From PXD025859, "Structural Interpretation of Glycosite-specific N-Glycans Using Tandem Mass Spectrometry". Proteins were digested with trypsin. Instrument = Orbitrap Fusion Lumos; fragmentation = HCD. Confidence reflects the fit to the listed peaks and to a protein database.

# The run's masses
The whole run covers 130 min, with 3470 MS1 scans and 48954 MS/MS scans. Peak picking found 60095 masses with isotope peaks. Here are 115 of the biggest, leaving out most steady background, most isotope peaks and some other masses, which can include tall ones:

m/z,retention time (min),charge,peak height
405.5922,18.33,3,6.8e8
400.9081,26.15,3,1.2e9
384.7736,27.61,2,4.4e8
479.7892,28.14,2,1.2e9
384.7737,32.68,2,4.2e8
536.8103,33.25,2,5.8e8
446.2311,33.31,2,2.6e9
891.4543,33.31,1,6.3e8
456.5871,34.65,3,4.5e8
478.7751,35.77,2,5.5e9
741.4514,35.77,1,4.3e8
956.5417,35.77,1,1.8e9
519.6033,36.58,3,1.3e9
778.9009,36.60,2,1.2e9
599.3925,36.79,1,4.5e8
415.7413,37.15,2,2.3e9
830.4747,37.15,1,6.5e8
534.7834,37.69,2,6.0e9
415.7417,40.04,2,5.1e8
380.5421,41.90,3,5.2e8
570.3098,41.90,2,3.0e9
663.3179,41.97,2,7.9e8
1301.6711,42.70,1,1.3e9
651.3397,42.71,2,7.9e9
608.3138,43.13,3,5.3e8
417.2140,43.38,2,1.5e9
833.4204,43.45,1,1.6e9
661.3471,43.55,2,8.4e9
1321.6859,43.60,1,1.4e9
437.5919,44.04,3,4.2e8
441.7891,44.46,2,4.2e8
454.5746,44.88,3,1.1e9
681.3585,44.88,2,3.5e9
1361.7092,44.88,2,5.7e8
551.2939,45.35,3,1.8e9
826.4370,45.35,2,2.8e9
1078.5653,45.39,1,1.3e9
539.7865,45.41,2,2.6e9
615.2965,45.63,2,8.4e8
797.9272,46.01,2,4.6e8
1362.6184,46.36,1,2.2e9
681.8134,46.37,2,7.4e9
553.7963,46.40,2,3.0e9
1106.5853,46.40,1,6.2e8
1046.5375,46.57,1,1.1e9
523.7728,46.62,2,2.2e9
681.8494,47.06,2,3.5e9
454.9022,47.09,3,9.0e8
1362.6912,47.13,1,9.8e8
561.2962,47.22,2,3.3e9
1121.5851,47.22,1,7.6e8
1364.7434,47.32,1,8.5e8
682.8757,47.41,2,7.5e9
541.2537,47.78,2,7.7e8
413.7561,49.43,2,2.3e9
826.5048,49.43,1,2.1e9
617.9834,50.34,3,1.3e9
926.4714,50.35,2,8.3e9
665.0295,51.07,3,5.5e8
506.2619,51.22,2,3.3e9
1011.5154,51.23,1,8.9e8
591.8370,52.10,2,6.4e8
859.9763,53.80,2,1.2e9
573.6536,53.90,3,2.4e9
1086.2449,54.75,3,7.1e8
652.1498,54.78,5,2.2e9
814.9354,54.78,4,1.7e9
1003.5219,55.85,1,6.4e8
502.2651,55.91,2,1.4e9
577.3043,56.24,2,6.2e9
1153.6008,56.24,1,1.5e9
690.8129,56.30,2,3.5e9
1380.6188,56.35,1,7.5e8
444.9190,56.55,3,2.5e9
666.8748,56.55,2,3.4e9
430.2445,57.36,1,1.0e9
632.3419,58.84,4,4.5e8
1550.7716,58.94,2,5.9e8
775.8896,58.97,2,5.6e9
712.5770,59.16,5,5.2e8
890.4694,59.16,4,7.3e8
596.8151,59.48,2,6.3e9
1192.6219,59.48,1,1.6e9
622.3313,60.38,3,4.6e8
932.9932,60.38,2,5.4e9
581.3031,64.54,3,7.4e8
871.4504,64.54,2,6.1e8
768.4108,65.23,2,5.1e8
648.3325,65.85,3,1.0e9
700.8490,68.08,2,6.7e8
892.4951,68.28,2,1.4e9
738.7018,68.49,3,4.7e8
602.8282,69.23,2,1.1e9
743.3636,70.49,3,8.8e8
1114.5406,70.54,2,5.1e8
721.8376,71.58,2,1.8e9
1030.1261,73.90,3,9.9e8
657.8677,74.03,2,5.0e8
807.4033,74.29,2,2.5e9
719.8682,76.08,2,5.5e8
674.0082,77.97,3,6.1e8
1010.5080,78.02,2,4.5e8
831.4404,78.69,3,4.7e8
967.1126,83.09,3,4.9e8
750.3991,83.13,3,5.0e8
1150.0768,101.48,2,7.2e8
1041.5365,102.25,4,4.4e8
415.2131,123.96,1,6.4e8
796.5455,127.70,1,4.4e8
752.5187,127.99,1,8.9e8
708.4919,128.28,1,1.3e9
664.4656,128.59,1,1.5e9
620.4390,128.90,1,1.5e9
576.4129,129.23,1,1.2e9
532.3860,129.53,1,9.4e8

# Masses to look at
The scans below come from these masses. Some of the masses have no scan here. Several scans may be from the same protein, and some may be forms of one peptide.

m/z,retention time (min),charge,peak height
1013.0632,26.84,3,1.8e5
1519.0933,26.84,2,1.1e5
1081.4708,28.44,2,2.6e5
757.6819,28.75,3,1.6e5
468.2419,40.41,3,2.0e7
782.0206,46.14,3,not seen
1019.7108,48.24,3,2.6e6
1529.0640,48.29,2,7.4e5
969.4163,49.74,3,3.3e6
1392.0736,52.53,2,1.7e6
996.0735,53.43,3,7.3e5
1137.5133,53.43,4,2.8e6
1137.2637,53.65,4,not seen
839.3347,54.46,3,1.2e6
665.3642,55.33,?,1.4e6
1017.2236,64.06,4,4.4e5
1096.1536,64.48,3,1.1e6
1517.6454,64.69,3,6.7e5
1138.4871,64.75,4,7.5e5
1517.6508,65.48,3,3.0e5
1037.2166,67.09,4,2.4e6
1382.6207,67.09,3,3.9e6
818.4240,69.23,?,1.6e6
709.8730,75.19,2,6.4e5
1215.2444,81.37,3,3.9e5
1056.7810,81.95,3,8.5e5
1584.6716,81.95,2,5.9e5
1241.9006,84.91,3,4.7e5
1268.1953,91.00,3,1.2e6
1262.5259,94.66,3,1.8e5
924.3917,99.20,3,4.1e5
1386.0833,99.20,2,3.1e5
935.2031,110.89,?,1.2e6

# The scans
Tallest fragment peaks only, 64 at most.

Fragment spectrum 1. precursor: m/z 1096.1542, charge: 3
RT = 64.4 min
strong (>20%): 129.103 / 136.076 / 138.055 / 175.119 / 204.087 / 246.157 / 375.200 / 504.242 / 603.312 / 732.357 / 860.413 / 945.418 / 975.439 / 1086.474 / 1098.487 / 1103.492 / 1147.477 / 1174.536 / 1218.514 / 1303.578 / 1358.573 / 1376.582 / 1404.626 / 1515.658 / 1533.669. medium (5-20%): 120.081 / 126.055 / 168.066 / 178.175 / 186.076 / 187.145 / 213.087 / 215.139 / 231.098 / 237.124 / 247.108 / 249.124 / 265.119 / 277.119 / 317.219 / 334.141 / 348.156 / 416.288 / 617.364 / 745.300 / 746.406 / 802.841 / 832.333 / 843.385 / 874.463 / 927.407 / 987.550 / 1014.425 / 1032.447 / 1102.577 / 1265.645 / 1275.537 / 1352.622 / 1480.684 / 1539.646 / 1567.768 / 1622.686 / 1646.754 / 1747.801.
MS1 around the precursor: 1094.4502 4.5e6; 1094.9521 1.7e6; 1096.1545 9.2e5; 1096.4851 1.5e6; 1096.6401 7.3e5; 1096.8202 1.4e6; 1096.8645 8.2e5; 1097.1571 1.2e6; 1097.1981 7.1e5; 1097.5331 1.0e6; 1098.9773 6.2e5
Peak identities:
y1 +R 175.119
y2 +A 246.157
y3 +E 375.200
y4 +E 504.242
y5 +V 603.312
y6 +E 732.357
y7 +Q 860.413
y8 +D 975.439
y9 +Q 1103.492
y10 +A 1174.536
y11 +E 1303.578
y12 +T 1404.626
y13 +E 1533.669
y14 +I 1646.754
y15 +T 1747.801
y27^2+ 1515.658
b6 745.300
b7 +S 832.333
b8 +L 945.418
b9 +S 1032.447
b10 +D 1147.477
b11 +A 1218.514
b12 +G 1275.537
b13 +T 1376.582
b14 +Y 1539.646
y7-17 843.385
y9-17 1086.474
b2-18^2+ 120.081
b4-18^2+ 249.124
b8-18 927.407
b13-18 1358.573
b15-18 1622.686
TI-28 internal 187.145
ET-18 internal 213.087
TI internal 215.139
ET internal 231.098
TY-28 internal 237.124
TY-18 internal 247.108
TY internal 265.119
Imm-Y 136.076
Best hit: KQEEDDSLSDAGTYTIETEAQDQEVEEAR
Confidence in the match: very strong, 99%
Lower-ranked matches: none found
From: Centrosomal protein of 170 kDa protein B (Cep170b, Q80U49)

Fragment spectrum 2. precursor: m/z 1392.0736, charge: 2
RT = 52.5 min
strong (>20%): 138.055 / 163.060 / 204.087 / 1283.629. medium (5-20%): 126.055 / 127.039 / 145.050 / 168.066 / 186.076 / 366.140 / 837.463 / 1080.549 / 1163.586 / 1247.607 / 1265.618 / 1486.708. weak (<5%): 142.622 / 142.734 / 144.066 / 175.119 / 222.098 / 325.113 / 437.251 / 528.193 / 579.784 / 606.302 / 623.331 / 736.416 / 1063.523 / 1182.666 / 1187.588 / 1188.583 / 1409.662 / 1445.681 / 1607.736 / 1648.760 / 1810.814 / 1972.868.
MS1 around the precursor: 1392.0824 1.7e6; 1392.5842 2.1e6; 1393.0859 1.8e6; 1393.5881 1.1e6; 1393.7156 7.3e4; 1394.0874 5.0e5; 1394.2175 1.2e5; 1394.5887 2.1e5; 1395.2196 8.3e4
Peak identities:
y1 +R 175.119
y3 +YV 437.251
y4 +W 623.331
y5 +I 736.416
y6 +T 837.463
y4-17 606.302
HexNAc fragment 138.055
HexNAc fragment 144.066
HexNAc-2H2O 168.066
HexNAc-H2O 186.076
HexNAc 204.087
HexHexNAc 366.140
Hex2HexNAc 528.193
Y0 1080.549
Y1 1283.629
Y2 1486.708
Y3 1648.760
Y4 1810.814
Y5 1972.868
Best hit: N[+1702.5813]ETIWYVR
Confidence in the match: strong, 90%
Lower-ranked matches: none found
From: V-type proton ATPase subunit e 2 (Atp6v0e2, Q91XE7)

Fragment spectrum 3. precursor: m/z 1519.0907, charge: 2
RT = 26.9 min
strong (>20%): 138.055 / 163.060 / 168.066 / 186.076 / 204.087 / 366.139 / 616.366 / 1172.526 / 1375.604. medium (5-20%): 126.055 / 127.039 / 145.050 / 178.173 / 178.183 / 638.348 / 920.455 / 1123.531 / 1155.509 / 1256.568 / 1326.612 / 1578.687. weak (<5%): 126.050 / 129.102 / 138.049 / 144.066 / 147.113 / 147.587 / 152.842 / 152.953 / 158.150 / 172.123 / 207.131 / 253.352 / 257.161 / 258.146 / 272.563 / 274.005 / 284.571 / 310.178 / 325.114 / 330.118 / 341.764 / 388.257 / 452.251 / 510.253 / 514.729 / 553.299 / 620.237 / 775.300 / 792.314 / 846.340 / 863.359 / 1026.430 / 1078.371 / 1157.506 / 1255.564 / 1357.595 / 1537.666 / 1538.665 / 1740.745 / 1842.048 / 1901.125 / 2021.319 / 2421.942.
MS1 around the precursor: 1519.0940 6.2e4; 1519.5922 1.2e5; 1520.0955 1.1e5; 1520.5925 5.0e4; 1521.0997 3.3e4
Peak identities:
y1 +K 147.113
y2 +Y 310.178
y4 +AA 452.251
y5 +T 553.299
b6 620.237
b8 +TA 792.314
b9 +A 863.359
b10 +Y 1026.430
y1-18 129.102
b8-17 775.300
b9-17 846.340
HexNAc fragment 138.055
HexNAc fragment 144.066
HexNAc-2H2O 168.066
HexNAc-H2O 186.076
HexNAc 204.087
HexHexNAc 366.139
Y0 1172.526
Y1 1375.604
Y2 1578.687
Y3 1740.745
Best hit: AMSSN[+1864.6342]ETAAYK
Confidence in the match: strong, 90%
Lower-ranked matches: none found
From: Dolichyl-diphosphooligosaccharide--protein glycosyltransferase subunit STT3B (Stt3b, Q3TDQ1)

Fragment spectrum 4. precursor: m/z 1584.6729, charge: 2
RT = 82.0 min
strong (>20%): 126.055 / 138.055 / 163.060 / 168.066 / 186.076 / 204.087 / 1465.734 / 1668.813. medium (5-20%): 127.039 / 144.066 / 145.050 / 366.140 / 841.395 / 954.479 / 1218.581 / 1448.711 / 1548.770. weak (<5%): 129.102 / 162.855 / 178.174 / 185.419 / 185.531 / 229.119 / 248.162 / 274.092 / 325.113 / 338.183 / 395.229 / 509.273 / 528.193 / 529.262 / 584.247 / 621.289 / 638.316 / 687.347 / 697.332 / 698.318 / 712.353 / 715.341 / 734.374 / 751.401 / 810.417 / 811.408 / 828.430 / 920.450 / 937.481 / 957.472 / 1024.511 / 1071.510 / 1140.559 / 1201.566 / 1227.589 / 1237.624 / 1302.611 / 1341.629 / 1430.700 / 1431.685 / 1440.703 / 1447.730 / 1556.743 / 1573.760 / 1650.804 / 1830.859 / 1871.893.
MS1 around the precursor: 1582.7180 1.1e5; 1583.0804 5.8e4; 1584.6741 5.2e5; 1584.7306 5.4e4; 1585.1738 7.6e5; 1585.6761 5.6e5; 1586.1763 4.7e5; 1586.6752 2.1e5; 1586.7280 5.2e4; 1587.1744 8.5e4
Peak identities:
y2 +TK 248.162
y3 +F 395.229
y4 +N 509.273
y5 +E 638.316
y6 +I 751.401
y7 +W 937.481
y8 +S 1024.511
y10 +VN 1237.624
b2 +ID 229.119
b5 +VNS 529.262
b6 +W 715.341
b7 +I 828.430
b8 +E 957.472
b9 +N 1071.510
b10 +F 1218.581
y1-18 129.102
y5-17 621.289
y6-17 734.374
y7-17 920.450
b6-18 697.332
b6-17 698.318
b7-18 810.417
b7-17 811.408
b10-17 1201.566
b11-17 1302.611
a6 687.347
HexNAc fragment 138.055
HexNAc fragment 144.066
HexNAc-2H2O 168.066
HexNAc-H2O 186.076
HexNAc 204.087
HexHexNAc 366.140
Hex2HexNAc 528.193
Y0 1465.734
Y1 1668.813
Y2 1871.893
Best hit: IDVNSWIENFTK carrying about 1703 Da of N-glycan of unsettled composition
Confidence in the match: strong, 90%
Lower-ranked matches: none found
From: Voltage-dependent calcium channel subunit alpha-2/delta-1 (Cacna2d1, O08532)

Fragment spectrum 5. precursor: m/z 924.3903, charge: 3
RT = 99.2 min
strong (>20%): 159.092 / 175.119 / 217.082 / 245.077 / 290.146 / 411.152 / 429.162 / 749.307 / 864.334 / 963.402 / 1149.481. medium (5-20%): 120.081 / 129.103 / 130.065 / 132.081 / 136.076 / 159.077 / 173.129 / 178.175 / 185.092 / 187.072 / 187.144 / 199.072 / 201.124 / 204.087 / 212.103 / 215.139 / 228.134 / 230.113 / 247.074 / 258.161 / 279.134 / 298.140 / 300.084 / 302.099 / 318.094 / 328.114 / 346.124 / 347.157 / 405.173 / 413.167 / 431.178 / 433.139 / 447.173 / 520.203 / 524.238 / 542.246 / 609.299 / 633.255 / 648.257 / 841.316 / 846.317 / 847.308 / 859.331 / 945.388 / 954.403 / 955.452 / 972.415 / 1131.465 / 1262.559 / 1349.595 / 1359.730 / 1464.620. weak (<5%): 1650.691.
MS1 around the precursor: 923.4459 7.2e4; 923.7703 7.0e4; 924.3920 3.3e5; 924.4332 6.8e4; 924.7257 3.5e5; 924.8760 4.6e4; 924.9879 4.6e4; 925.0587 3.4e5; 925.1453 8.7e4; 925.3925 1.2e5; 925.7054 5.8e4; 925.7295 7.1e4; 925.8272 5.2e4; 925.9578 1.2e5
Peak identities:
y1 +R 175.119
y2 +D 290.146
y3 +D 405.173
y4 +D 520.203
y5 +Q 648.257
y6 +T 749.307
y7 +D 864.334
y8 +V 963.402
y9 +W 1149.481
y10 +L 1262.559
y11 +S 1349.595
y12 +D 1464.620
y14 +DA 1650.691
b2 +DE 245.077
b3 +T 346.124
b4 +T 447.173
y7-18 846.317
y7-17 847.308
y8-18 945.388
y9-18 1131.465
b3-18 328.114
b4-18 429.162
b5-18 542.246
b8-18 859.331
b9-18 972.415
a2 217.082
DA-28 internal 159.077
SI-28 internal 173.129
DA internal 187.072
TI-28 internal 187.144
SI internal 201.124
TQ-18 internal 212.103
TI internal 215.139
TQ internal 230.113
MD internal 247.074
DDS-18 internal 300.084
DAD internal 302.099
DDS internal 318.094
IDDS internal 431.178
MDAD internal 433.139
Imm-W 159.092
Best hit: DETTIDDSIMDADSLWVDTQDDDR
Confidence in the match: very strong, 99%
Lower-ranked matches: none found
From: Microtubule-associated protein 2 (Map2, P20357)

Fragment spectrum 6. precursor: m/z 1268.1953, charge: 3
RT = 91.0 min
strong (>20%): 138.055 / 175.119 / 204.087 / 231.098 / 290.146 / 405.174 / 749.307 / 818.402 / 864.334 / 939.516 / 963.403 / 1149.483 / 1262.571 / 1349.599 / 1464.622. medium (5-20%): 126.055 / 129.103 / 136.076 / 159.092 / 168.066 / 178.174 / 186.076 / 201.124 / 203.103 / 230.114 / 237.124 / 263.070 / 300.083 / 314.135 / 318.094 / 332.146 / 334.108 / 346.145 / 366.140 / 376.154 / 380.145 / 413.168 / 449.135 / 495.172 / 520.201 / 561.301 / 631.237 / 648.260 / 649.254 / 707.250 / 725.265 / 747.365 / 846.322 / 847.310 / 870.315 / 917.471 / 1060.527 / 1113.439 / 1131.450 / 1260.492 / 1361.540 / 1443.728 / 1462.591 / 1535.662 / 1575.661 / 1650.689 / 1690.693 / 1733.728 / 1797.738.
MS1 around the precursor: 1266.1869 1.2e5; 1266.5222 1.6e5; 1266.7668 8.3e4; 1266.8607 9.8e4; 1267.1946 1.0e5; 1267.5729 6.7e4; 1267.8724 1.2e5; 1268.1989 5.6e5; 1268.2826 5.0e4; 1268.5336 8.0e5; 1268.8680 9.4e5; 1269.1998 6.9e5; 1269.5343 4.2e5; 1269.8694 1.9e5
Against scan 5, this peptide measures about 1031.41 Da heavier. The peaks in common include that scan's y6, y7, y8, y9, y10, y11, y12 and y14.
Peak identities:
y1 +R 175.119
y2 +D 290.146
y3 +D 405.174
y4 +D 520.201
y5 +Q 648.260
y6 +T 749.307
y7 +D 864.334
y8 +V 963.403
y9 +W 1149.483
y10 +L 1262.571
y11 +S 1349.599
y12 +D 1464.622
y13 +A 1535.662
y14 +D 1650.689
y15 +M[+15.9949] 1797.738
b2 +TE 231.098
b3 +T 332.146
b6 +YDD 725.265
b9 +YKD 1131.450
b10 +E 1260.492
b11 +T 1361.540
b12 +T 1462.591
b13 +I 1575.661
b14 +D 1690.693
y5-17 631.237
y7-18 846.322
y7-17 847.310
y15-64 1733.728
b3-18 314.135
b6-18 707.250
b7-18 870.315
b9-18 1113.439
a2 203.103
SI internal 201.124
TQ internal 230.114
M[+15.9949]D internal 263.070
DDS-18 internal 300.083
DDS internal 318.094
M[+15.9949]DA internal 334.108
IM[+15.9949]D internal 376.154
TYD internal 380.145
M[+15.9949]DAD internal 449.135
TYDD internal 495.172
Imm-Y 136.076
Imm-W 159.092
Best hit: TETYDDYKDETTIDDSIM[+15.9949]DADSLWVDTQDDDR
Confidence in the match: very strong, 99%
Lower-ranked matches: none found
From: Microtubule-associated protein 2 (Map2, P20357)

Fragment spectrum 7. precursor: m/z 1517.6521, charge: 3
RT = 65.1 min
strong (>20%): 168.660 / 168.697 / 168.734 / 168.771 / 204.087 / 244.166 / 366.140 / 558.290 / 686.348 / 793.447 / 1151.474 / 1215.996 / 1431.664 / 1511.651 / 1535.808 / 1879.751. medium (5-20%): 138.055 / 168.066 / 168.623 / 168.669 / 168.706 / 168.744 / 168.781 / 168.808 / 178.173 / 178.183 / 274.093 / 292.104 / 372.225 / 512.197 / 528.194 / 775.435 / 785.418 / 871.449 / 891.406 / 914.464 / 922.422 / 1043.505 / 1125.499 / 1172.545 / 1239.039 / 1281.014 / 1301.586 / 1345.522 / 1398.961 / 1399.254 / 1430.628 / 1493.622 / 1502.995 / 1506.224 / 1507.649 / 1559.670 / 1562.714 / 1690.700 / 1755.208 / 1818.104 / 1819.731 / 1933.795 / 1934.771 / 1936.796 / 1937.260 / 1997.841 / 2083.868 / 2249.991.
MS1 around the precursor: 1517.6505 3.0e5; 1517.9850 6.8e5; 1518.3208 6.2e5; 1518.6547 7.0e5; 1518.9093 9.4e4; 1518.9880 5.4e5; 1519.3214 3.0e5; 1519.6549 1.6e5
Peak identities:
y2 +PK 244.166
y3 +Q 372.225
y5 +GE 558.290
y6 +Q 686.348
y7 +V 785.418
y8 +E 914.464
y9 +E 1043.505
y10 +E 1172.545
y11 +E 1301.586
y12 +E 1430.628
y13 +E 1559.670
y19^2+ 1151.474
y20^2+ +E 1215.996
y31^2+ 1879.751
b7 793.447
b19 2249.991
b19^2+ 1125.499
b7-18 775.435
p-18^3+ 1511.651
Best hit: EEKPPVLPPTEEEEEEEEEPEEEEEEEEEEEVQGEQPK
Confidence in the match: strong, 90%
Lower-ranked matches: none found
From: Isoform 2 of Glucosidase 2 subunit beta (Prkcsh, O08795-2) (or a close relative)

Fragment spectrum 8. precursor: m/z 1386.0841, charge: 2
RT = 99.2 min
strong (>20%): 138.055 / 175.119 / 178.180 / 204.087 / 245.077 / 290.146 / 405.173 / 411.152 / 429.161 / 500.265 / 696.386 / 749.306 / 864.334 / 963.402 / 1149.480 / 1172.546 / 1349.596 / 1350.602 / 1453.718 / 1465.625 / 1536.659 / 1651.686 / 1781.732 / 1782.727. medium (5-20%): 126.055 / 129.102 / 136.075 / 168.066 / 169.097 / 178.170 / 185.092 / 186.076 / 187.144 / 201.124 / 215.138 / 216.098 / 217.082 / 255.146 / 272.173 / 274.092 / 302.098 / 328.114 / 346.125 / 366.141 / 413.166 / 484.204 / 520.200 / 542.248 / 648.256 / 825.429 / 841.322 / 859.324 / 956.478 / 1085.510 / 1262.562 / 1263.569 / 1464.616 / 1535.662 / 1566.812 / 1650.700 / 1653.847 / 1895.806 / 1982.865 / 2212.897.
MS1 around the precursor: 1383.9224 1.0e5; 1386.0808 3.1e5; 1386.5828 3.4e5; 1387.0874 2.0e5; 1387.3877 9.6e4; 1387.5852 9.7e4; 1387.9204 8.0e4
The same neutral mass as scan 5, in a different charge state and at about the same time. The peaks in common include that scan's y6, y7, y8, y9, y10, y11, y12 and y14.
Peak identities:
y1 +R 175.119
y2 +D 290.146
y3 +D 405.173
y4 +D 520.200
y5 +Q 648.256
y6 +T 749.306
y7 +D 864.334
y8 +V 963.402
y9 +W 1149.480
y10 +L 1262.562
y11 +S 1349.596
y12 +D 1464.616
y13 +A 1535.662
y14 +D 1650.700
y15 +M 1781.732
b2 +DE 245.077
b3 +T 346.125
b3-18 328.114
b4-18 429.161
b5-18 542.248
b8-18 859.324
a2 217.082
TI-28 internal 187.144
SI internal 201.124
TI internal 215.138
DAD internal 302.098
y10 isotope 1263.569
y11 isotope 1350.602
y12 isotope 1465.625
y13 isotope 1536.659
y15 isotope 1782.727
Best hit: DETTIDDSIMDADSLWVDTQDDDR
Confidence in the match: very strong, 99%
Lower-ranked matches: none found
From: Microtubule-associated protein 2 (Map2, P20357)

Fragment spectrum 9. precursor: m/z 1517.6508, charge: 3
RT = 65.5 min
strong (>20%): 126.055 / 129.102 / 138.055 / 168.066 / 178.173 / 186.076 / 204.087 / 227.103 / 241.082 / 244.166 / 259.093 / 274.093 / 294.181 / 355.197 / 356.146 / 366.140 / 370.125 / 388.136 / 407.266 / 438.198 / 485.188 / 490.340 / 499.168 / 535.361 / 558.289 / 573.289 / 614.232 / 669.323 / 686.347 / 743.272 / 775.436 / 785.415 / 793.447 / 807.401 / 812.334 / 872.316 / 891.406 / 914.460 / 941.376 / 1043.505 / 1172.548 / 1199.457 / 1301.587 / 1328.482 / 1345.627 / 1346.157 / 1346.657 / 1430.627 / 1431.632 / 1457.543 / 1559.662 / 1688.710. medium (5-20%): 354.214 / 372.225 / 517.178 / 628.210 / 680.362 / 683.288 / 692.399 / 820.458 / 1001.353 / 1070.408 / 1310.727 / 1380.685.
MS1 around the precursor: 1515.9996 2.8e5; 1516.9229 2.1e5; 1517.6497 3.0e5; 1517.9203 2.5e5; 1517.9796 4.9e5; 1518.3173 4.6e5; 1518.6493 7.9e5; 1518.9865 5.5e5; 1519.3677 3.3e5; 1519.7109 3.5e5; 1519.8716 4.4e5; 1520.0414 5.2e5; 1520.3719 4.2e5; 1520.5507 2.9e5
Same precursor as scan 7 and at about the same time. The peaks in common include scan 7's y6, y7, y8, y9, y10, y11, y12 and y13.
Peak identities:
y2 +PK 244.166
y3 +Q 372.225
y5 +GE 558.289
y6 +Q 686.347
y7 +V 785.415
y8 +E 914.460
y9 +E 1043.505
y10 +E 1172.548
y11 +E 1301.587
y12 +E 1430.627
y13 +E 1559.662
y14 +E 1688.710
b2 +EE 259.093
b6 680.362
b7 +L 793.447
y1-18 129.102
y3-18 354.214
y3-17 355.197
y6-17 669.323
b2-18 241.082
b7-18 775.436
PPV internal 294.181
EEP internal 356.146
EEE-18 internal 370.125
EEE internal 388.136
PPVL internal 407.266
EEEP internal 485.188
EEEE internal 517.178
PEEEE internal 614.232
PPTEEE internal 683.288
PEEEEE internal 743.272
y12 isotope 1431.632
Best hit: EEKPPVLPPTEEEEEEEEEPEEEEEEEEEEEVQGEQPK
Confidence in the match: strong, 90%
Lower-ranked matches: none found
From: Isoform 2 of Glucosidase 2 subunit beta (Prkcsh, O08795-2) (or a close relative)

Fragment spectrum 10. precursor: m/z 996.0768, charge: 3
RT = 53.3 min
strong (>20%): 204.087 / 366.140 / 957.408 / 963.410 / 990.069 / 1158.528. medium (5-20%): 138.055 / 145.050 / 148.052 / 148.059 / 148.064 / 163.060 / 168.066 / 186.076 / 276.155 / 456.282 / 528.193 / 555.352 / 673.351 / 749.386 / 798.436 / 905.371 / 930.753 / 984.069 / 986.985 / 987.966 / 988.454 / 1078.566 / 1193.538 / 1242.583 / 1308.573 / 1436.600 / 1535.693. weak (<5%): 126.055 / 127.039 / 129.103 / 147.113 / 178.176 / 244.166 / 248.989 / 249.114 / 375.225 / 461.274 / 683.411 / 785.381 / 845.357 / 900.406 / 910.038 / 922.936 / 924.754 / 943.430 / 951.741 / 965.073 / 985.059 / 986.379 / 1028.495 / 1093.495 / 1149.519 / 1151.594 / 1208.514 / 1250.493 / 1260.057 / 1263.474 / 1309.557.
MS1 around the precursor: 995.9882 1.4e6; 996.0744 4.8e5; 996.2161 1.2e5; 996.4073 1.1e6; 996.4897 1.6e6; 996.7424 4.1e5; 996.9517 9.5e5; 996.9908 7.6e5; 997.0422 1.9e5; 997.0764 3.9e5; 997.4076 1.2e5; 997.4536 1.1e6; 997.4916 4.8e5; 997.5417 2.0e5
Peak identities: no ion series assigned
Best hit: no reliable match

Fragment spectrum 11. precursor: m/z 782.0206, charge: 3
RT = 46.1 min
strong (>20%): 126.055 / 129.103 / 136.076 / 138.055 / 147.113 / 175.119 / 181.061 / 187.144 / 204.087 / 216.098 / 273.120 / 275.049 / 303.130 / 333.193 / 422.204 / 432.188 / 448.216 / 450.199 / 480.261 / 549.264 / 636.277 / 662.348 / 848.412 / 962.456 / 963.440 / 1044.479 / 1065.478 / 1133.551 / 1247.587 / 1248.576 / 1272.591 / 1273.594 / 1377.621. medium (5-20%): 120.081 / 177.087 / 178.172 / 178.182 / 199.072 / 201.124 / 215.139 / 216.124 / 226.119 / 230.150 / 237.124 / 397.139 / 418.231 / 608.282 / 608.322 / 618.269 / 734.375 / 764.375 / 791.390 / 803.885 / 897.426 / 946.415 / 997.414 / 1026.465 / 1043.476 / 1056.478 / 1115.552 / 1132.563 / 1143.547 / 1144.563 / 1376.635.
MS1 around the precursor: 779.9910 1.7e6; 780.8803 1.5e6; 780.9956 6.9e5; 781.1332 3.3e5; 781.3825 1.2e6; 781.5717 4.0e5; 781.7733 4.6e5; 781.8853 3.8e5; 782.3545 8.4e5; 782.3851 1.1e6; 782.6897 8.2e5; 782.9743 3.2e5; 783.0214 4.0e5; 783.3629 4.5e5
Peak identities:
y1 +R 175.119
y4 +SAD 448.216
y5 +T 549.264
y6 +L 662.348
y7 +E 791.390
y8 +G 848.412
y9 +N[+0.9840] 963.440
y11 +GI 1133.551
y12 +N 1247.587
y13 +E 1376.635
b2 +SQ 216.098
b3 +G 273.120
y9-17 946.415
y20-17^2+ 1056.478
b2-17 199.072
QGTY internal 450.199
Imm-Y 136.076
Best hit: SQGTYSDTKENGIN[+0.9840]GELTSADR
Confidence in the match: strong, 95%
Lower-ranked matches: none found
From: Microtubule-associated protein 2 (Map2, P20357)

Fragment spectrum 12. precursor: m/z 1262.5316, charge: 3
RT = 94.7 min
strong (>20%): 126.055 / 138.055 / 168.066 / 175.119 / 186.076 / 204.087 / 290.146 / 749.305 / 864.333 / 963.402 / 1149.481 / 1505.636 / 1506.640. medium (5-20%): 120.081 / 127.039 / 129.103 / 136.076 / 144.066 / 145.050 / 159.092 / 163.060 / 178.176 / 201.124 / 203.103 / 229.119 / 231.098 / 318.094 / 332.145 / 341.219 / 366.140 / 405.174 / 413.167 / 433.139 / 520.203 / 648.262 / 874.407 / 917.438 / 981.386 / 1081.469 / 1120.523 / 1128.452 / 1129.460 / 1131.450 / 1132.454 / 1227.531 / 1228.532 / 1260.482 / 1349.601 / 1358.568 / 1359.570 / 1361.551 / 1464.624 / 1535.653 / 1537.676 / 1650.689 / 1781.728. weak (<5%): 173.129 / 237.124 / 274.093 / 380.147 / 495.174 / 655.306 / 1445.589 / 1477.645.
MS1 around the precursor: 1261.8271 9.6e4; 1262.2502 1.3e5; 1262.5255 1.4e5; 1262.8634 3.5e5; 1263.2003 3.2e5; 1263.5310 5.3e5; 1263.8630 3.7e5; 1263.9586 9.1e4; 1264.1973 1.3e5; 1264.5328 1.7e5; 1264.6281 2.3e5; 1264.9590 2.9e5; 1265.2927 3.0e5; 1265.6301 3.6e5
Peak identities: no ion series assigned
Best hit: unassigned

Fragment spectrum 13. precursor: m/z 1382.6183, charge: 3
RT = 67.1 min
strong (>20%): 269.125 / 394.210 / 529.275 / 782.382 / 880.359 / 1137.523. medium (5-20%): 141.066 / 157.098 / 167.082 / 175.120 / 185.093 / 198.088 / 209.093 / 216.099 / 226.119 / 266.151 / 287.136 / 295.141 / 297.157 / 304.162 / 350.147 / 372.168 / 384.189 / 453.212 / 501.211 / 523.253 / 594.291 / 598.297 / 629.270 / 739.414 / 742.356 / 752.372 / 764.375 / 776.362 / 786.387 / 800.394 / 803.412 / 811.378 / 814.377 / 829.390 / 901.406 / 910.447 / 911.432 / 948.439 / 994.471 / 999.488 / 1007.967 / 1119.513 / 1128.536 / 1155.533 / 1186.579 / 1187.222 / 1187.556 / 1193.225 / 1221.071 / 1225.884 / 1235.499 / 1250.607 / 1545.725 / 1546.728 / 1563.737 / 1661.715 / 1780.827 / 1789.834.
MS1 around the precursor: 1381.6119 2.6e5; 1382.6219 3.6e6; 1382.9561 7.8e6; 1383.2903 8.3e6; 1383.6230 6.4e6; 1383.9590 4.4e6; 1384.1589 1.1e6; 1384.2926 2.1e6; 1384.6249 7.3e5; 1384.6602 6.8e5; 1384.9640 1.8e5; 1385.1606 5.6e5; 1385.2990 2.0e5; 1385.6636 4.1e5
Peak identities:
y1 +R 175.120
y2 +E 304.162
y4 +PQ 529.275
y7 +PSS[+79.9663] 880.359
y10 +PEE 1235.499
y14 1661.715
b3 +ASQ 287.136
b4 +P 384.189
y5-98 598.297
y7-98 782.382
y8-98 911.432
y10-98 1137.523
y11-98 1250.607
y14-98 1563.737
b2-18 141.066
b3-18 269.125
b5-18 453.212
PS-28 internal 157.098
PS-18 internal 167.082
PS internal 185.093
SQ-18 internal 198.088
SQ internal 216.099
QP internal 226.119
PPA internal 266.151
PAQ internal 297.157
PDH internal 350.147
PPAQ internal 394.210
PPAQE internal 523.253
PPAQEA internal 594.291
Best hit: ASQPSPPAQEAGYSTLAQSYTPDHPSELPEEPSS[+79.9663]PQER
Confidence in the match: strong, 90%
Lower-ranked matches: none found
From: Microtubule-associated protein 2 (Map2, P20357)

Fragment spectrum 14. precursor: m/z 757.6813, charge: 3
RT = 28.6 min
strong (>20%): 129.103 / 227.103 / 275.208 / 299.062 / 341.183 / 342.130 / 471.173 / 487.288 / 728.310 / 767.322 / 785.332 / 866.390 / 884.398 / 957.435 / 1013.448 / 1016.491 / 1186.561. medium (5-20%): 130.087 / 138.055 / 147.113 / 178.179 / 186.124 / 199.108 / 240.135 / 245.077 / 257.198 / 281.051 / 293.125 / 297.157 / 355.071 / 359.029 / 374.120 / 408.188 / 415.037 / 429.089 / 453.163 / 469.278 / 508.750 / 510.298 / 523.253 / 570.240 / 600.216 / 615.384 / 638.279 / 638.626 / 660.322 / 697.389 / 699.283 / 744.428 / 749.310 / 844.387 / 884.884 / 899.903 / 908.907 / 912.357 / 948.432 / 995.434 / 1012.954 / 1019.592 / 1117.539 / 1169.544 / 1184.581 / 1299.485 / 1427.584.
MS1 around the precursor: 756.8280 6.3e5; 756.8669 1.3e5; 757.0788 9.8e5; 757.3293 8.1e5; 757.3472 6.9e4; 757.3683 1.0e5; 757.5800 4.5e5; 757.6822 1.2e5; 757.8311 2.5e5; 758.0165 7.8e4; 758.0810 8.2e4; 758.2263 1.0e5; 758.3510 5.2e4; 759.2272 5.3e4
Peak identities:
y1 +K 147.113
y6 697.389
y9 +PPK 1019.592
y9^2+ 510.298
b3 +EED 374.120
y1-18 129.103
y1-17 130.087
Best hit: EEDC[+57.0215]HS[+79.9663]PTSKPPKPDQPLK as its M+1 isotope
Confidence in the match: weak, 60%
Lower-ranked matches: EEDC[+57.0215]HSPTS[+79.9663]KPPKPDQPLK as its M+1 isotope (very weak, 10%); EEDC[+57.0215]HSPT[+79.9663]SKPPKPDQPLK as its M+1 isotope (very weak, 5%); none of these (very weak, 25%)
From: Eukaryotic translation initiation factor 4B (Eif4b, Q8BGD9), if the peptide is right

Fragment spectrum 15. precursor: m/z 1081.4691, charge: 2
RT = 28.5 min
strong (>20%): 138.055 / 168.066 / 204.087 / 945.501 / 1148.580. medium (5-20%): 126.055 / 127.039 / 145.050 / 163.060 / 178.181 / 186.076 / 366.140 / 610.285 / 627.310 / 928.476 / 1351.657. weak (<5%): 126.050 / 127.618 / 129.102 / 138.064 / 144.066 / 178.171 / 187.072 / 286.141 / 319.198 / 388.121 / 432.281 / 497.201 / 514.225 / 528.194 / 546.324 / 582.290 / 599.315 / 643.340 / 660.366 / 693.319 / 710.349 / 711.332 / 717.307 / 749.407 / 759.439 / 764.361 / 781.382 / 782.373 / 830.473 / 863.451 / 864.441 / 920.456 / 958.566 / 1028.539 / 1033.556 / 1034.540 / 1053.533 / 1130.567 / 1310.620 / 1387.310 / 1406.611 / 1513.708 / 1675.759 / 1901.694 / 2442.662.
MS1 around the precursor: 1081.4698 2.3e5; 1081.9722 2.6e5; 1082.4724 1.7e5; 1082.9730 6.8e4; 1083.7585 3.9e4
Peak identities:
y3 +TAK 319.198
y4 +I 432.281
y5 +N 546.324
y6 +N 660.366
y7 +V 759.439
y8 +A 830.473
b2 +DA 187.072
b3 +V 286.141
b5 +NN 514.225
b6 +I 627.310
y1-18 129.102
y6-17 643.340
b5-17 497.201
b6-17 610.285
b7-18 710.349
b7-17 711.332
b8-18 781.382
b8-17 782.373
a6 599.315
HexNAc fragment 138.055
HexNAc fragment 144.066
HexNAc-2H2O 168.066
HexNAc-H2O 186.076
HexNAc 204.087
HexHexNAc 366.140
Hex2HexNAc 528.194
Y0 945.501
Y1 1148.580
Y2 1351.657
Y3 1513.708
Y4 1675.759
Best hit: DAVNN[+1216.4229]ITAK
Confidence in the match: strong, 90%
Lower-ranked matches: none found
From: Voltage-dependent calcium channel subunit alpha-2/delta-1 (Cacna2d1, O08532)

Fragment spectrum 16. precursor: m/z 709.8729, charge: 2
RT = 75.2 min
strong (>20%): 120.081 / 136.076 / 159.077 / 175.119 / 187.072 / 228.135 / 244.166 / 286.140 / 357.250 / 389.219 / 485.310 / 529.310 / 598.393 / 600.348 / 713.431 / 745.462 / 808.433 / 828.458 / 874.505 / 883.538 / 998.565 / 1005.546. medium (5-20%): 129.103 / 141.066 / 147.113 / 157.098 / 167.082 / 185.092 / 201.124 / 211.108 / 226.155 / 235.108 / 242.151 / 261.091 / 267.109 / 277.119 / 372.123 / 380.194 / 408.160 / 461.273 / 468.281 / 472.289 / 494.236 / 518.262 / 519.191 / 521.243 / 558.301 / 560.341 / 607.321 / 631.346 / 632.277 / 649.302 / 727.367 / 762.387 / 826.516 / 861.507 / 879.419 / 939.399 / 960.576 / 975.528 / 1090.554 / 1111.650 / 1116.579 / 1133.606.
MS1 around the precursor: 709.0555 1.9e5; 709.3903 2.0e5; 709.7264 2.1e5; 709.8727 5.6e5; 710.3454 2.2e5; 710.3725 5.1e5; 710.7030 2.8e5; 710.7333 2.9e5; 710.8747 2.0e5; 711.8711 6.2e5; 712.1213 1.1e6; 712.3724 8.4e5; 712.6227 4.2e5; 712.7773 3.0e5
Peak identities:
y1 +K 147.113
y2 +P 244.166
y3 +L 357.250
y4 +Q 485.310
y5 +I 598.393
y6 +F 745.462
y7 +E 874.505
y8 +M 1005.546
y9 +Q 1133.606
b2 +GE 187.072
b3 +V 286.140
y1-18 129.103
y2-18 226.155
y4-17 468.281
y9-17 1116.579
y9-18^2+ 558.301
a2 159.077
FIQ internal 389.219
MEF internal 408.160
EFIQ internal 518.262
MEFI internal 521.243
Imm-F 120.081
Best hit: GEVQMEFIQLPK
Confidence in the match: very strong, 99%
Lower-ranked matches: none found
From: Microtubule-associated protein 2 (Map2, P20357)
Probable second peptide in the scan: EHINLGC[+57.0215]DVDFDIAGPSIR, charge 3, m/z 710.01; its peaks: y1 175.119, b2 267.109, b3 380.194, y4 472.289, b4 494.236, y5 529.310, y6 600.348, b5 607.321, y7 713.431, y8 828.458, b8 939.399, y9 975.528, y10 1090.554

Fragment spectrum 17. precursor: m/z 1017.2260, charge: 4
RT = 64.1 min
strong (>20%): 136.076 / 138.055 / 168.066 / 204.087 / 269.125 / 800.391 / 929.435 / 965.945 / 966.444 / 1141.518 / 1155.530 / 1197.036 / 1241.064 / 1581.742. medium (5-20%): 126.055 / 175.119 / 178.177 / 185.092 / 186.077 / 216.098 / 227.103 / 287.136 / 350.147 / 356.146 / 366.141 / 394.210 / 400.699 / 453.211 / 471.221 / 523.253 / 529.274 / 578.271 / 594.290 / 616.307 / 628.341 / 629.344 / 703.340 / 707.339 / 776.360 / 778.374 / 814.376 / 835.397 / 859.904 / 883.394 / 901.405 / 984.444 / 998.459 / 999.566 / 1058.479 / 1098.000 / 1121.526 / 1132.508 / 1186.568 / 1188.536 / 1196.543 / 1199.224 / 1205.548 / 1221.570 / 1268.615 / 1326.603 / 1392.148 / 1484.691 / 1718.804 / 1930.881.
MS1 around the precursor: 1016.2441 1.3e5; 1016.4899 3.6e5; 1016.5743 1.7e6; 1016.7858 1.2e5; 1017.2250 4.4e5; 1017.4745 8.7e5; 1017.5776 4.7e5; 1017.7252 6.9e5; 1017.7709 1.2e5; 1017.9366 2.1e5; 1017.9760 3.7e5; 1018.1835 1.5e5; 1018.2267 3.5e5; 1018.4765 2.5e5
Relative to scan 13, the neutral mass is about 79.96 Da lighter. The peaks in common include scan 13's b3, y1 and y4. Shifted by that mass: scan 13's y7 to 800.391, y10 to 1155.530, y14 to 1581.742.
Peak identities:
y1 +R 175.119
y4 +PQE 529.274
y5 +S 616.307
y6 +S 703.340
y7 +P 800.391
y7^2+ 400.699
y8 +E 929.435
y9 +E 1058.479
y10 +P 1155.530
y10^2+ 578.271
y11 +L 1268.615
y13 +SE 1484.691
y14 +P 1581.742
y15 +H 1718.804
y15^2+ 859.904
y17 +PD 1930.881
y17^2+ 965.945
y19^2+ +YT 1098.000
y20^2+ +S 1141.518
y21^2+ +Q 1205.548
y22^2+ +A 1241.064
y33^3+ 1199.224
b3 +ASQ 287.136
b5 +PS 471.221
b12 1121.526
y20-18^2+ 1132.508
y21-18^2+ 1196.543
y21-17^2+ 1197.036
b3-18 269.125
b5-18 453.211
b26-17^2+ 1326.603
PS internal 185.092
SQ internal 216.098
PE internal 227.103
PDH internal 350.147
PEE internal 356.146
PPAQ internal 394.210
PPAQE internal 523.253
PPAQEA internal 594.290
Imm-Y 136.076
y17^2+ isotope 966.444
Best hit: ASQPSPPAQEAGYSTLAQSYTPDHPSELPEEPSSPQER
Confidence in the match: very strong, 99%
Lower-ranked matches: none found
From: Microtubule-associated protein 2 (Map2, P20357)

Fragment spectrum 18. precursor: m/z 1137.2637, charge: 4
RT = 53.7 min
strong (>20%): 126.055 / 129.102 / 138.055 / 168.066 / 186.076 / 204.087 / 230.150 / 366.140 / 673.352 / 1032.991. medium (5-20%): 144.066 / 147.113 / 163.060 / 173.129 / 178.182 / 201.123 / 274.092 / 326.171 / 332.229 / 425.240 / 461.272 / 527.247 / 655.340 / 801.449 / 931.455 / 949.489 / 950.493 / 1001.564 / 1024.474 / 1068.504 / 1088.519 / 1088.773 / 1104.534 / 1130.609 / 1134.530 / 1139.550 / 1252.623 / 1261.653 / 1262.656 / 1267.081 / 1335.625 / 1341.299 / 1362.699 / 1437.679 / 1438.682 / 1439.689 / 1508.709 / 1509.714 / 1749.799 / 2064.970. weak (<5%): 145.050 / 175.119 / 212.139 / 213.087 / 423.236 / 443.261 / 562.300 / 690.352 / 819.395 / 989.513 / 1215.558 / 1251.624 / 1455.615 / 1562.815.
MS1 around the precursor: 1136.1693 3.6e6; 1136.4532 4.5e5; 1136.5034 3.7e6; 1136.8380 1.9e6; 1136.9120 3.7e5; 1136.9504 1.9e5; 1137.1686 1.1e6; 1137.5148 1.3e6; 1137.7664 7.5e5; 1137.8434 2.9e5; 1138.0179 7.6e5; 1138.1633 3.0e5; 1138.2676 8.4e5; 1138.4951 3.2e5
Peak identities:
y1 +K 147.113
y3 +GK 332.229
y4 +E 461.272
y6 +PD 673.352
y7 +K 801.449
y9 +SL 1001.564
y10 +E 1130.609
y11 +M 1261.653
y12 +T 1362.699
y14 +SL 1562.815
b2 +VT 201.123
y1-18 129.102
y4-18 443.261
y6-18 655.340
a2 173.129
y11 isotope 1262.656
Best hit: VTKPDLVHQEAVDKEES[+79.9663]YES[+79.9663]SGEHESLTMESLKPDEGKK
Confidence in the match: very weak, 20%
Lower-ranked matches: VTKPDLVHQEAVDKEES[+79.9663]YESS[+79.9663]GEHESLTMESLKPDEGKK (very weak, 20%); VTKPDLVHQEAVDKEESYES[+79.9663]S[+79.9663]GEHESLTMESLKPDEGKK (very weak, 15%); VTKPDLVHQEAVDKEES[+79.9663]Y[+79.9663]ESSGEHESLTMESLKPDEGKK (very weak, 5%); none of these (weak, 40%)
From: Microtubule-associated protein 2 (Map2, P20357), if the peptide is right

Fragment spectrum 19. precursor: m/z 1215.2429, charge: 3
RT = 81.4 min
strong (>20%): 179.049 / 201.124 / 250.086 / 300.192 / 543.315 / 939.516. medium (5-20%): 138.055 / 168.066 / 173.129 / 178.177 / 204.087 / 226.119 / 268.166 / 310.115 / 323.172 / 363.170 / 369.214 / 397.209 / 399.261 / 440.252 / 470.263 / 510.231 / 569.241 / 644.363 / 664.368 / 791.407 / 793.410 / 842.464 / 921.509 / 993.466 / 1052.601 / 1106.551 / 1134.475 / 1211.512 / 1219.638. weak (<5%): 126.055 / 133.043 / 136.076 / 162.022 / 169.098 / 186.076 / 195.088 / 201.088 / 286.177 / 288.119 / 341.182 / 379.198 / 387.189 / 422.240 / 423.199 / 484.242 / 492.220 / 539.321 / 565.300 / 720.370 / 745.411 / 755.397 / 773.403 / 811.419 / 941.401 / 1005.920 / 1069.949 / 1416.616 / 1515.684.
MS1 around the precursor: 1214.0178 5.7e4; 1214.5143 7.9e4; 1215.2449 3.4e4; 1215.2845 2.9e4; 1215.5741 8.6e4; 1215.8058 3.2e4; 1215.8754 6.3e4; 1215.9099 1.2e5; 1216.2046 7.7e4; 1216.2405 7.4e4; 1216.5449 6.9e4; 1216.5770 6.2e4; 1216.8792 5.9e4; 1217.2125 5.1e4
Peak identities:
y5 543.315
y6 +T 644.363
y7 +T 745.411
y8 +P 842.464
y9 +P 939.516
y9^2+ 470.263
y10 +L 1052.601
b2 +GH 195.088
b3 +D 310.115
b4 +L 423.199
b5 +S 510.231
b7 +PL 720.370
b8 +A 791.407
b10 +SD 993.466
b11 +I 1106.551
b12 +L 1219.638
y9-18 921.509
b5-18 492.220
b8-18 773.403
PA internal 169.098
LS-28 internal 173.129
LS internal 201.124
PAV internal 268.166
SPLA internal 369.214
LASD internal 387.189
PPTT internal 397.209
PLASD internal 484.242
PPTTPA internal 565.300
Imm-Y 136.076
Best hit: GHDLSPLASDILTNTSGSMDEGDDYLPPTTPAVEK
Confidence in the match: strong, 90%
Lower-ranked matches: none found
From: Microtubule-associated protein 2 (Map2, P20357)

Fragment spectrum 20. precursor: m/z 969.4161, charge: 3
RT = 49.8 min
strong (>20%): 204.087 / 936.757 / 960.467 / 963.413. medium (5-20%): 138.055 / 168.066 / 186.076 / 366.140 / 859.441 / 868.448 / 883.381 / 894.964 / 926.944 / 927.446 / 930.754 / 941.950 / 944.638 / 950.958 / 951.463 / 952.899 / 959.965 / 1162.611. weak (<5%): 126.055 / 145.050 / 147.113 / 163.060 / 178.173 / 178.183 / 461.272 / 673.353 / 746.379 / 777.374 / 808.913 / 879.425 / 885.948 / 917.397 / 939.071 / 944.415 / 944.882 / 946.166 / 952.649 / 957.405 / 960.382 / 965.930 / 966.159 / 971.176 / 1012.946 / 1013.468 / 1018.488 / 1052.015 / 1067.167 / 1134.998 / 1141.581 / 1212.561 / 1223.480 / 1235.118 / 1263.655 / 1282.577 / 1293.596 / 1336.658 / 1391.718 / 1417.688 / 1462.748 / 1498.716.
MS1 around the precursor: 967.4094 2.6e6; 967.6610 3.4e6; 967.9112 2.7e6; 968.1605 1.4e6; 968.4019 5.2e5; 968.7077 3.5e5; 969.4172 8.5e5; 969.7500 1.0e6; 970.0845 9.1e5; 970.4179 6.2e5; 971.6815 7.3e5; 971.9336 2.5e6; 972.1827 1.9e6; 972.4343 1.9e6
Peak identities: no ion series assigned
Best hit: unassigned

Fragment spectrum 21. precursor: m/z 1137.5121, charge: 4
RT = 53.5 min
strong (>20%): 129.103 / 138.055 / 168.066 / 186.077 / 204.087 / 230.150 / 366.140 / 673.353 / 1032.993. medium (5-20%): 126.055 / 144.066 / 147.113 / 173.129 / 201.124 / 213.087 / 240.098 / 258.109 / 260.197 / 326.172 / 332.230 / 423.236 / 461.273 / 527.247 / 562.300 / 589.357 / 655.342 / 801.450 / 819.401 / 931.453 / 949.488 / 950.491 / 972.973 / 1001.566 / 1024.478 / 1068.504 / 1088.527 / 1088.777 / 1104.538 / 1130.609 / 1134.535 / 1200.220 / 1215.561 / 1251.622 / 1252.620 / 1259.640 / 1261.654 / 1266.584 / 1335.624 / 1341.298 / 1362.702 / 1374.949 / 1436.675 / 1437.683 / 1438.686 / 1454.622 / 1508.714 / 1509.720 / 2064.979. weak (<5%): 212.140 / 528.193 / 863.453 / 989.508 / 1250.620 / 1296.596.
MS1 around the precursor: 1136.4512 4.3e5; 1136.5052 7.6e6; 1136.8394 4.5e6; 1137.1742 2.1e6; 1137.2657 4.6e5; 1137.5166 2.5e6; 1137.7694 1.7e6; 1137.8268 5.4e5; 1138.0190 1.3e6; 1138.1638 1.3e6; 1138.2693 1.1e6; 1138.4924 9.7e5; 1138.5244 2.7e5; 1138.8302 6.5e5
Peak identities:
y1 +K 147.113
y3 +GK 332.230
y4 +E 461.273
y6 +PD 673.353
y7 +K 801.450
y9 +SL 1001.566
y10 +E 1130.609
y11 +M 1261.654
y12 +T 1362.702
b2 +VT 201.124
y1-18 129.103
y6-18 655.342
a2 173.129
Best hit: VTKPDLVHQEAVDKEES[+79.9663]YESSGEHES[+79.9663]LTMESLKPDEGKK as its M+1 isotope
Confidence in the match: very weak, 15%
Lower-ranked matches: VTKPDLVHQEAVDKEESYES[+79.9663]SGEHES[+79.9663]LTMESLKPDEGKK as its M+1 isotope (very weak, 10%); VTKPDLVHQEAVDKEES[+79.9663]YES[+79.9663]SGEHESLTMESLKPDEGKK as its M+1 isotope (very weak, 10%); VTKPDLVHQEAVDKEES[+79.9663]YESS[+79.9663]GEHESLTMESLKPDEGKK as its M+1 isotope (very weak, 10%); none of these (weak, 55%)
From: Microtubule-associated protein 2 (Map2, P20357), if the peptide is right

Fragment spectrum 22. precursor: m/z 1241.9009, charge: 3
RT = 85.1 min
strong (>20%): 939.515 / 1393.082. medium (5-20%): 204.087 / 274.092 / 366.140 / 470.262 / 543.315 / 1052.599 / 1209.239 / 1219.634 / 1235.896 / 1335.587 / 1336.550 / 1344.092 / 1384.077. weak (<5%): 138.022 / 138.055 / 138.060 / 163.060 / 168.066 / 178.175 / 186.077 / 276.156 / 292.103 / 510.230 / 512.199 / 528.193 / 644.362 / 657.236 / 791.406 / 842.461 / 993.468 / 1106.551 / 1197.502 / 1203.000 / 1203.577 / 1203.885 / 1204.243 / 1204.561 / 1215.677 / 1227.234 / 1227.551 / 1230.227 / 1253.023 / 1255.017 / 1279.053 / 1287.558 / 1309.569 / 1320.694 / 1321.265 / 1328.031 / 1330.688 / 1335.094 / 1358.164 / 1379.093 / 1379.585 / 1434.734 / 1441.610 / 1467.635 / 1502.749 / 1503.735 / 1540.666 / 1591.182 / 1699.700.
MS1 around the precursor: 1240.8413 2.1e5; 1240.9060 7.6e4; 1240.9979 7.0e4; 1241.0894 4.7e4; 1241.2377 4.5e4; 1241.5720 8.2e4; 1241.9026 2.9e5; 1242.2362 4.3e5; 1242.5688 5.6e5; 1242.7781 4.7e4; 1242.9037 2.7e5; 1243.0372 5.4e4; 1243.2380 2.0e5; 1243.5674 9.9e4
Peak identities:
y2 +EK 276.156
y5 +PAV 543.315
y6 +T 644.362
y8 +PT 842.461
y9 +P 939.515
y9^2+ 470.262
y10 +L 1052.599
y11 +Y 1215.677
y12 +D 1330.688
y14 +GD 1502.749
y23^2+ 1253.023
y24^2+ +L 1309.569
b5 510.230
b8 +PLA 791.406
b10 +SD 993.468
b11 +I 1106.551
b12 +L 1219.634
b13 +T 1320.694
b14 +N 1434.734
b23^2+ 1197.502
b24^2+ +D 1255.017
b25^2+ +Y 1336.550
b26^2+ +L 1393.082
b27^2+ +P 1441.610
b29^2+ +PT 1540.666
b30^2+ +T 1591.182
b3-18 292.103
b25-98^2+ 1287.558
b25-17^2+ 1328.031
b26-98^2+ 1344.092
b26-18^2+ 1384.077
p-98^3+ 1209.239
p-18^3+ 1235.896
Best hit: GHDLSPLASDILTNTS[+79.9663]GSMDEGDDYLPPTTPAVEK
Confidence in the match: very weak, 35%
Lower-ranked matches: GHDLSPLASDILTNTSGS[+79.9663]MDEGDDYLPPTTPAVEK (very weak, 35%); GHDLSPLASDILTNT[+79.9663]SGSMDEGDDYLPPTTPAVEK (very weak, 15%); none of these (very weak, 15%)
From: Microtubule-associated protein 2 (Map2, P20357)

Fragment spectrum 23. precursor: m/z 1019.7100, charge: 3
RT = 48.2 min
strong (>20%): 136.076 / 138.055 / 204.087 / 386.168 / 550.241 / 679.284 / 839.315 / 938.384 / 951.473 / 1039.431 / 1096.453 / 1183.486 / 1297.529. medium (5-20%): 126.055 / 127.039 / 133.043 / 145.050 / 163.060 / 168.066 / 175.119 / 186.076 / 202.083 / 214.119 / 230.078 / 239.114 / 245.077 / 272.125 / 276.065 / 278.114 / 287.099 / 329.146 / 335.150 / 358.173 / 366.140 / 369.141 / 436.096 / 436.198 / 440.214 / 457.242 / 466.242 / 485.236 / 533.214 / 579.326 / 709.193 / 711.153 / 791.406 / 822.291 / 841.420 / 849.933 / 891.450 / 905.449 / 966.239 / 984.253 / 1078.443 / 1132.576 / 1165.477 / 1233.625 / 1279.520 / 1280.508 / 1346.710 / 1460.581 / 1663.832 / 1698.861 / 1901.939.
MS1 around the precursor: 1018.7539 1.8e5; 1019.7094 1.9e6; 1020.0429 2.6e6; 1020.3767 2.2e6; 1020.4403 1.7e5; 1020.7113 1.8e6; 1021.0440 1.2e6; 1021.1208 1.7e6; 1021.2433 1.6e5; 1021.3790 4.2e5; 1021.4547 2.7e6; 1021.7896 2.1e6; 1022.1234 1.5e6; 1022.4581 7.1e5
Peak identities:
y1 +R 175.119
y2 +C[+57.0215] 335.150
y3 +T 436.198
y4 +N 550.241
y5 +E 679.284
y6 +C[+57.0215] 839.315
y7 +V 938.384
y8 +T 1039.431
y9 +G 1096.453
y10 +S 1183.486
y11 +N 1297.529
y12 +Y 1460.581
b2 +VN 214.119
b3 +D 329.146
b4 +G 386.168
b5 +V 485.236
y4-17 533.214
y6-17 822.291
y9-18 1078.443
y10-18 1165.477
y11-18 1279.520
y11-17 1280.508
b4-17 369.141
a4 358.173
a5 457.242
NS internal 202.083
ND internal 230.078
DE internal 245.077
DGV internal 272.125
C[+57.0215]D internal 276.065
YN internal 278.114
NDG internal 287.099
C[+57.0215]DC[+57.0215] internal 436.096
Imm-C(cam) 133.043
Imm-Y 136.076
Best hit: VNDGVC[+57.0215]DC[+57.0215]C[+57.0215]DGTDEYNSGTVC[+57.0215]ENTC[+57.0215]R
Confidence in the match: very strong, 99%
Lower-ranked matches: none found
From: Isoform 2 of Glucosidase 2 subunit beta (Prkcsh, O08795-2) (or a close relative)

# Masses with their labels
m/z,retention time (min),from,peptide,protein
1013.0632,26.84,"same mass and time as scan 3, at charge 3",AMSSN[+1864.6342]ETAAYK,Stt3b
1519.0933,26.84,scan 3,AMSSN[+1864.6342]ETAAYK,Stt3b
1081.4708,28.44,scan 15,DAVNN[+1216.4229]ITAK,Cacna2d1
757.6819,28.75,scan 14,EEDC[+57.0215]HS[+79.9663]PTSKPPKPDQPLK as its M+1 isotope (uncertain),"Eif4b, if the peptide is right"
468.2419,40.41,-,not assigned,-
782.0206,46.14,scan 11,SQGTYSDTKENGIN[+0.9840]GELTSADR,Map2
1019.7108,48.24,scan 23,VNDGVC[+57.0215]DC[+57.0215]C[+57.0215]DGTDEYNSGTVC[+57.0215]ENTC[+57.0215]R,Prkcsh (or a close relative)
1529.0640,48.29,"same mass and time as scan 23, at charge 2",VNDGVC[+57.0215]DC[+57.0215]C[+57.0215]DGTDEYNSGTVC[+57.0215]ENTC[+57.0215]R,Prkcsh (or a close relative)
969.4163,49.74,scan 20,not assigned,-
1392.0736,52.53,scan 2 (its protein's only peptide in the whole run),N[+1702.5813]ETIWYVR,Atp6v0e2 (rests on one peptide)
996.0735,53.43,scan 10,not assigned,-
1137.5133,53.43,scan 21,VTKPDLVHQEAVDKEES[+79.9663]YESSGEHES[+79.9663]LTMESLKPDEGKK as its M+1 isotope (only a guess),"Map2, if the peptide is right"
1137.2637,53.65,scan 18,VTKPDLVHQEAVDKEES[+79.9663]YES[+79.9663]SGEHESLTMESLKPDEGKK (only a guess),"Map2, if the peptide is right"
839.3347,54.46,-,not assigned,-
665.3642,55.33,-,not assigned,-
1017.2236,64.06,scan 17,ASQPSPPAQEAGYSTLAQSYTPDHPSELPEEPSSPQER,Map2
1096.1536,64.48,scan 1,KQEEDDSLSDAGTYTIETEAQDQEVEEAR,Cep170b
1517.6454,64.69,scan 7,EEKPPVLPPTEEEEEEEEEPEEEEEEEEEEEVQGEQPK,Prkcsh (or a close relative)
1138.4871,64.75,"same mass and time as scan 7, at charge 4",EEKPPVLPPTEEEEEEEEEPEEEEEEEEEEEVQGEQPK,Prkcsh (or a close relative)
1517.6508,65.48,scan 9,EEKPPVLPPTEEEEEEEEEPEEEEEEEEEEEVQGEQPK,Prkcsh (or a close relative)
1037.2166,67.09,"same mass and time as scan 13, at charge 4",ASQPSPPAQEAGYSTLAQSYTPDHPSELPEEPSS[+79.9663]PQER,Map2
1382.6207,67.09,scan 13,ASQPSPPAQEAGYSTLAQSYTPDHPSELPEEPSS[+79.9663]PQER,Map2
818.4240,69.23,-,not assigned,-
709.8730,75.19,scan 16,GEVQMEFIQLPK,Map2
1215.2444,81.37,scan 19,GHDLSPLASDILTNTSGSMDEGDDYLPPTTPAVEK,Map2
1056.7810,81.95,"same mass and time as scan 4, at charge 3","IDVNSWIENFTK with an N-glycan of about 1703 Da, composition not settled",Cacna2d1
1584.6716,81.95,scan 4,"IDVNSWIENFTK, glycosylated (about 1703 Da of glycan, composition uncertain)",Cacna2d1
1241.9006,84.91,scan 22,GHDLSPLASDILTNTS[+79.9663]GSMDEGDDYLPPTTPAVEK (site uncertain),Map2
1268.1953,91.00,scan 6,TETYDDYKDETTIDDSIM[+15.9949]DADSLWVDTQDDDR,Map2
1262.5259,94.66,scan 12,not assigned,-
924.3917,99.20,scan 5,DETTIDDSIMDADSLWVDTQDDDR,Map2
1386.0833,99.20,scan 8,DETTIDDSIMDADSLWVDTQDDDR,Map2
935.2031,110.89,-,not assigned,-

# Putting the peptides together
- Scans 4 and 15: 2 peptides of Voltage-dependent calcium channel subunit alpha-2/delta-1 (Cacna2d1, O08532). These scans cover residues 320-328 and 816-827 of its 1103 residues.
- Scans 5, 6, 8, 11, 13, 16, 17, 19 and 22: 6 peptides of Microtubule-associated protein 2 (Map2, P20357). These scans cover residues 63-84, 622-659, 722-756, 1196-1207 and 1371-1402 of its 1828 residues. Scans 18 and 21 may belong here too.
- Scans 7, 9 and 23: 2 peptides of Isoform 2 of Glucosidase 2 subunit beta (Prkcsh, O08795-2). These scans cover residues 92-117 and 299-336 of its 528 residues. Each could also come from a close relative.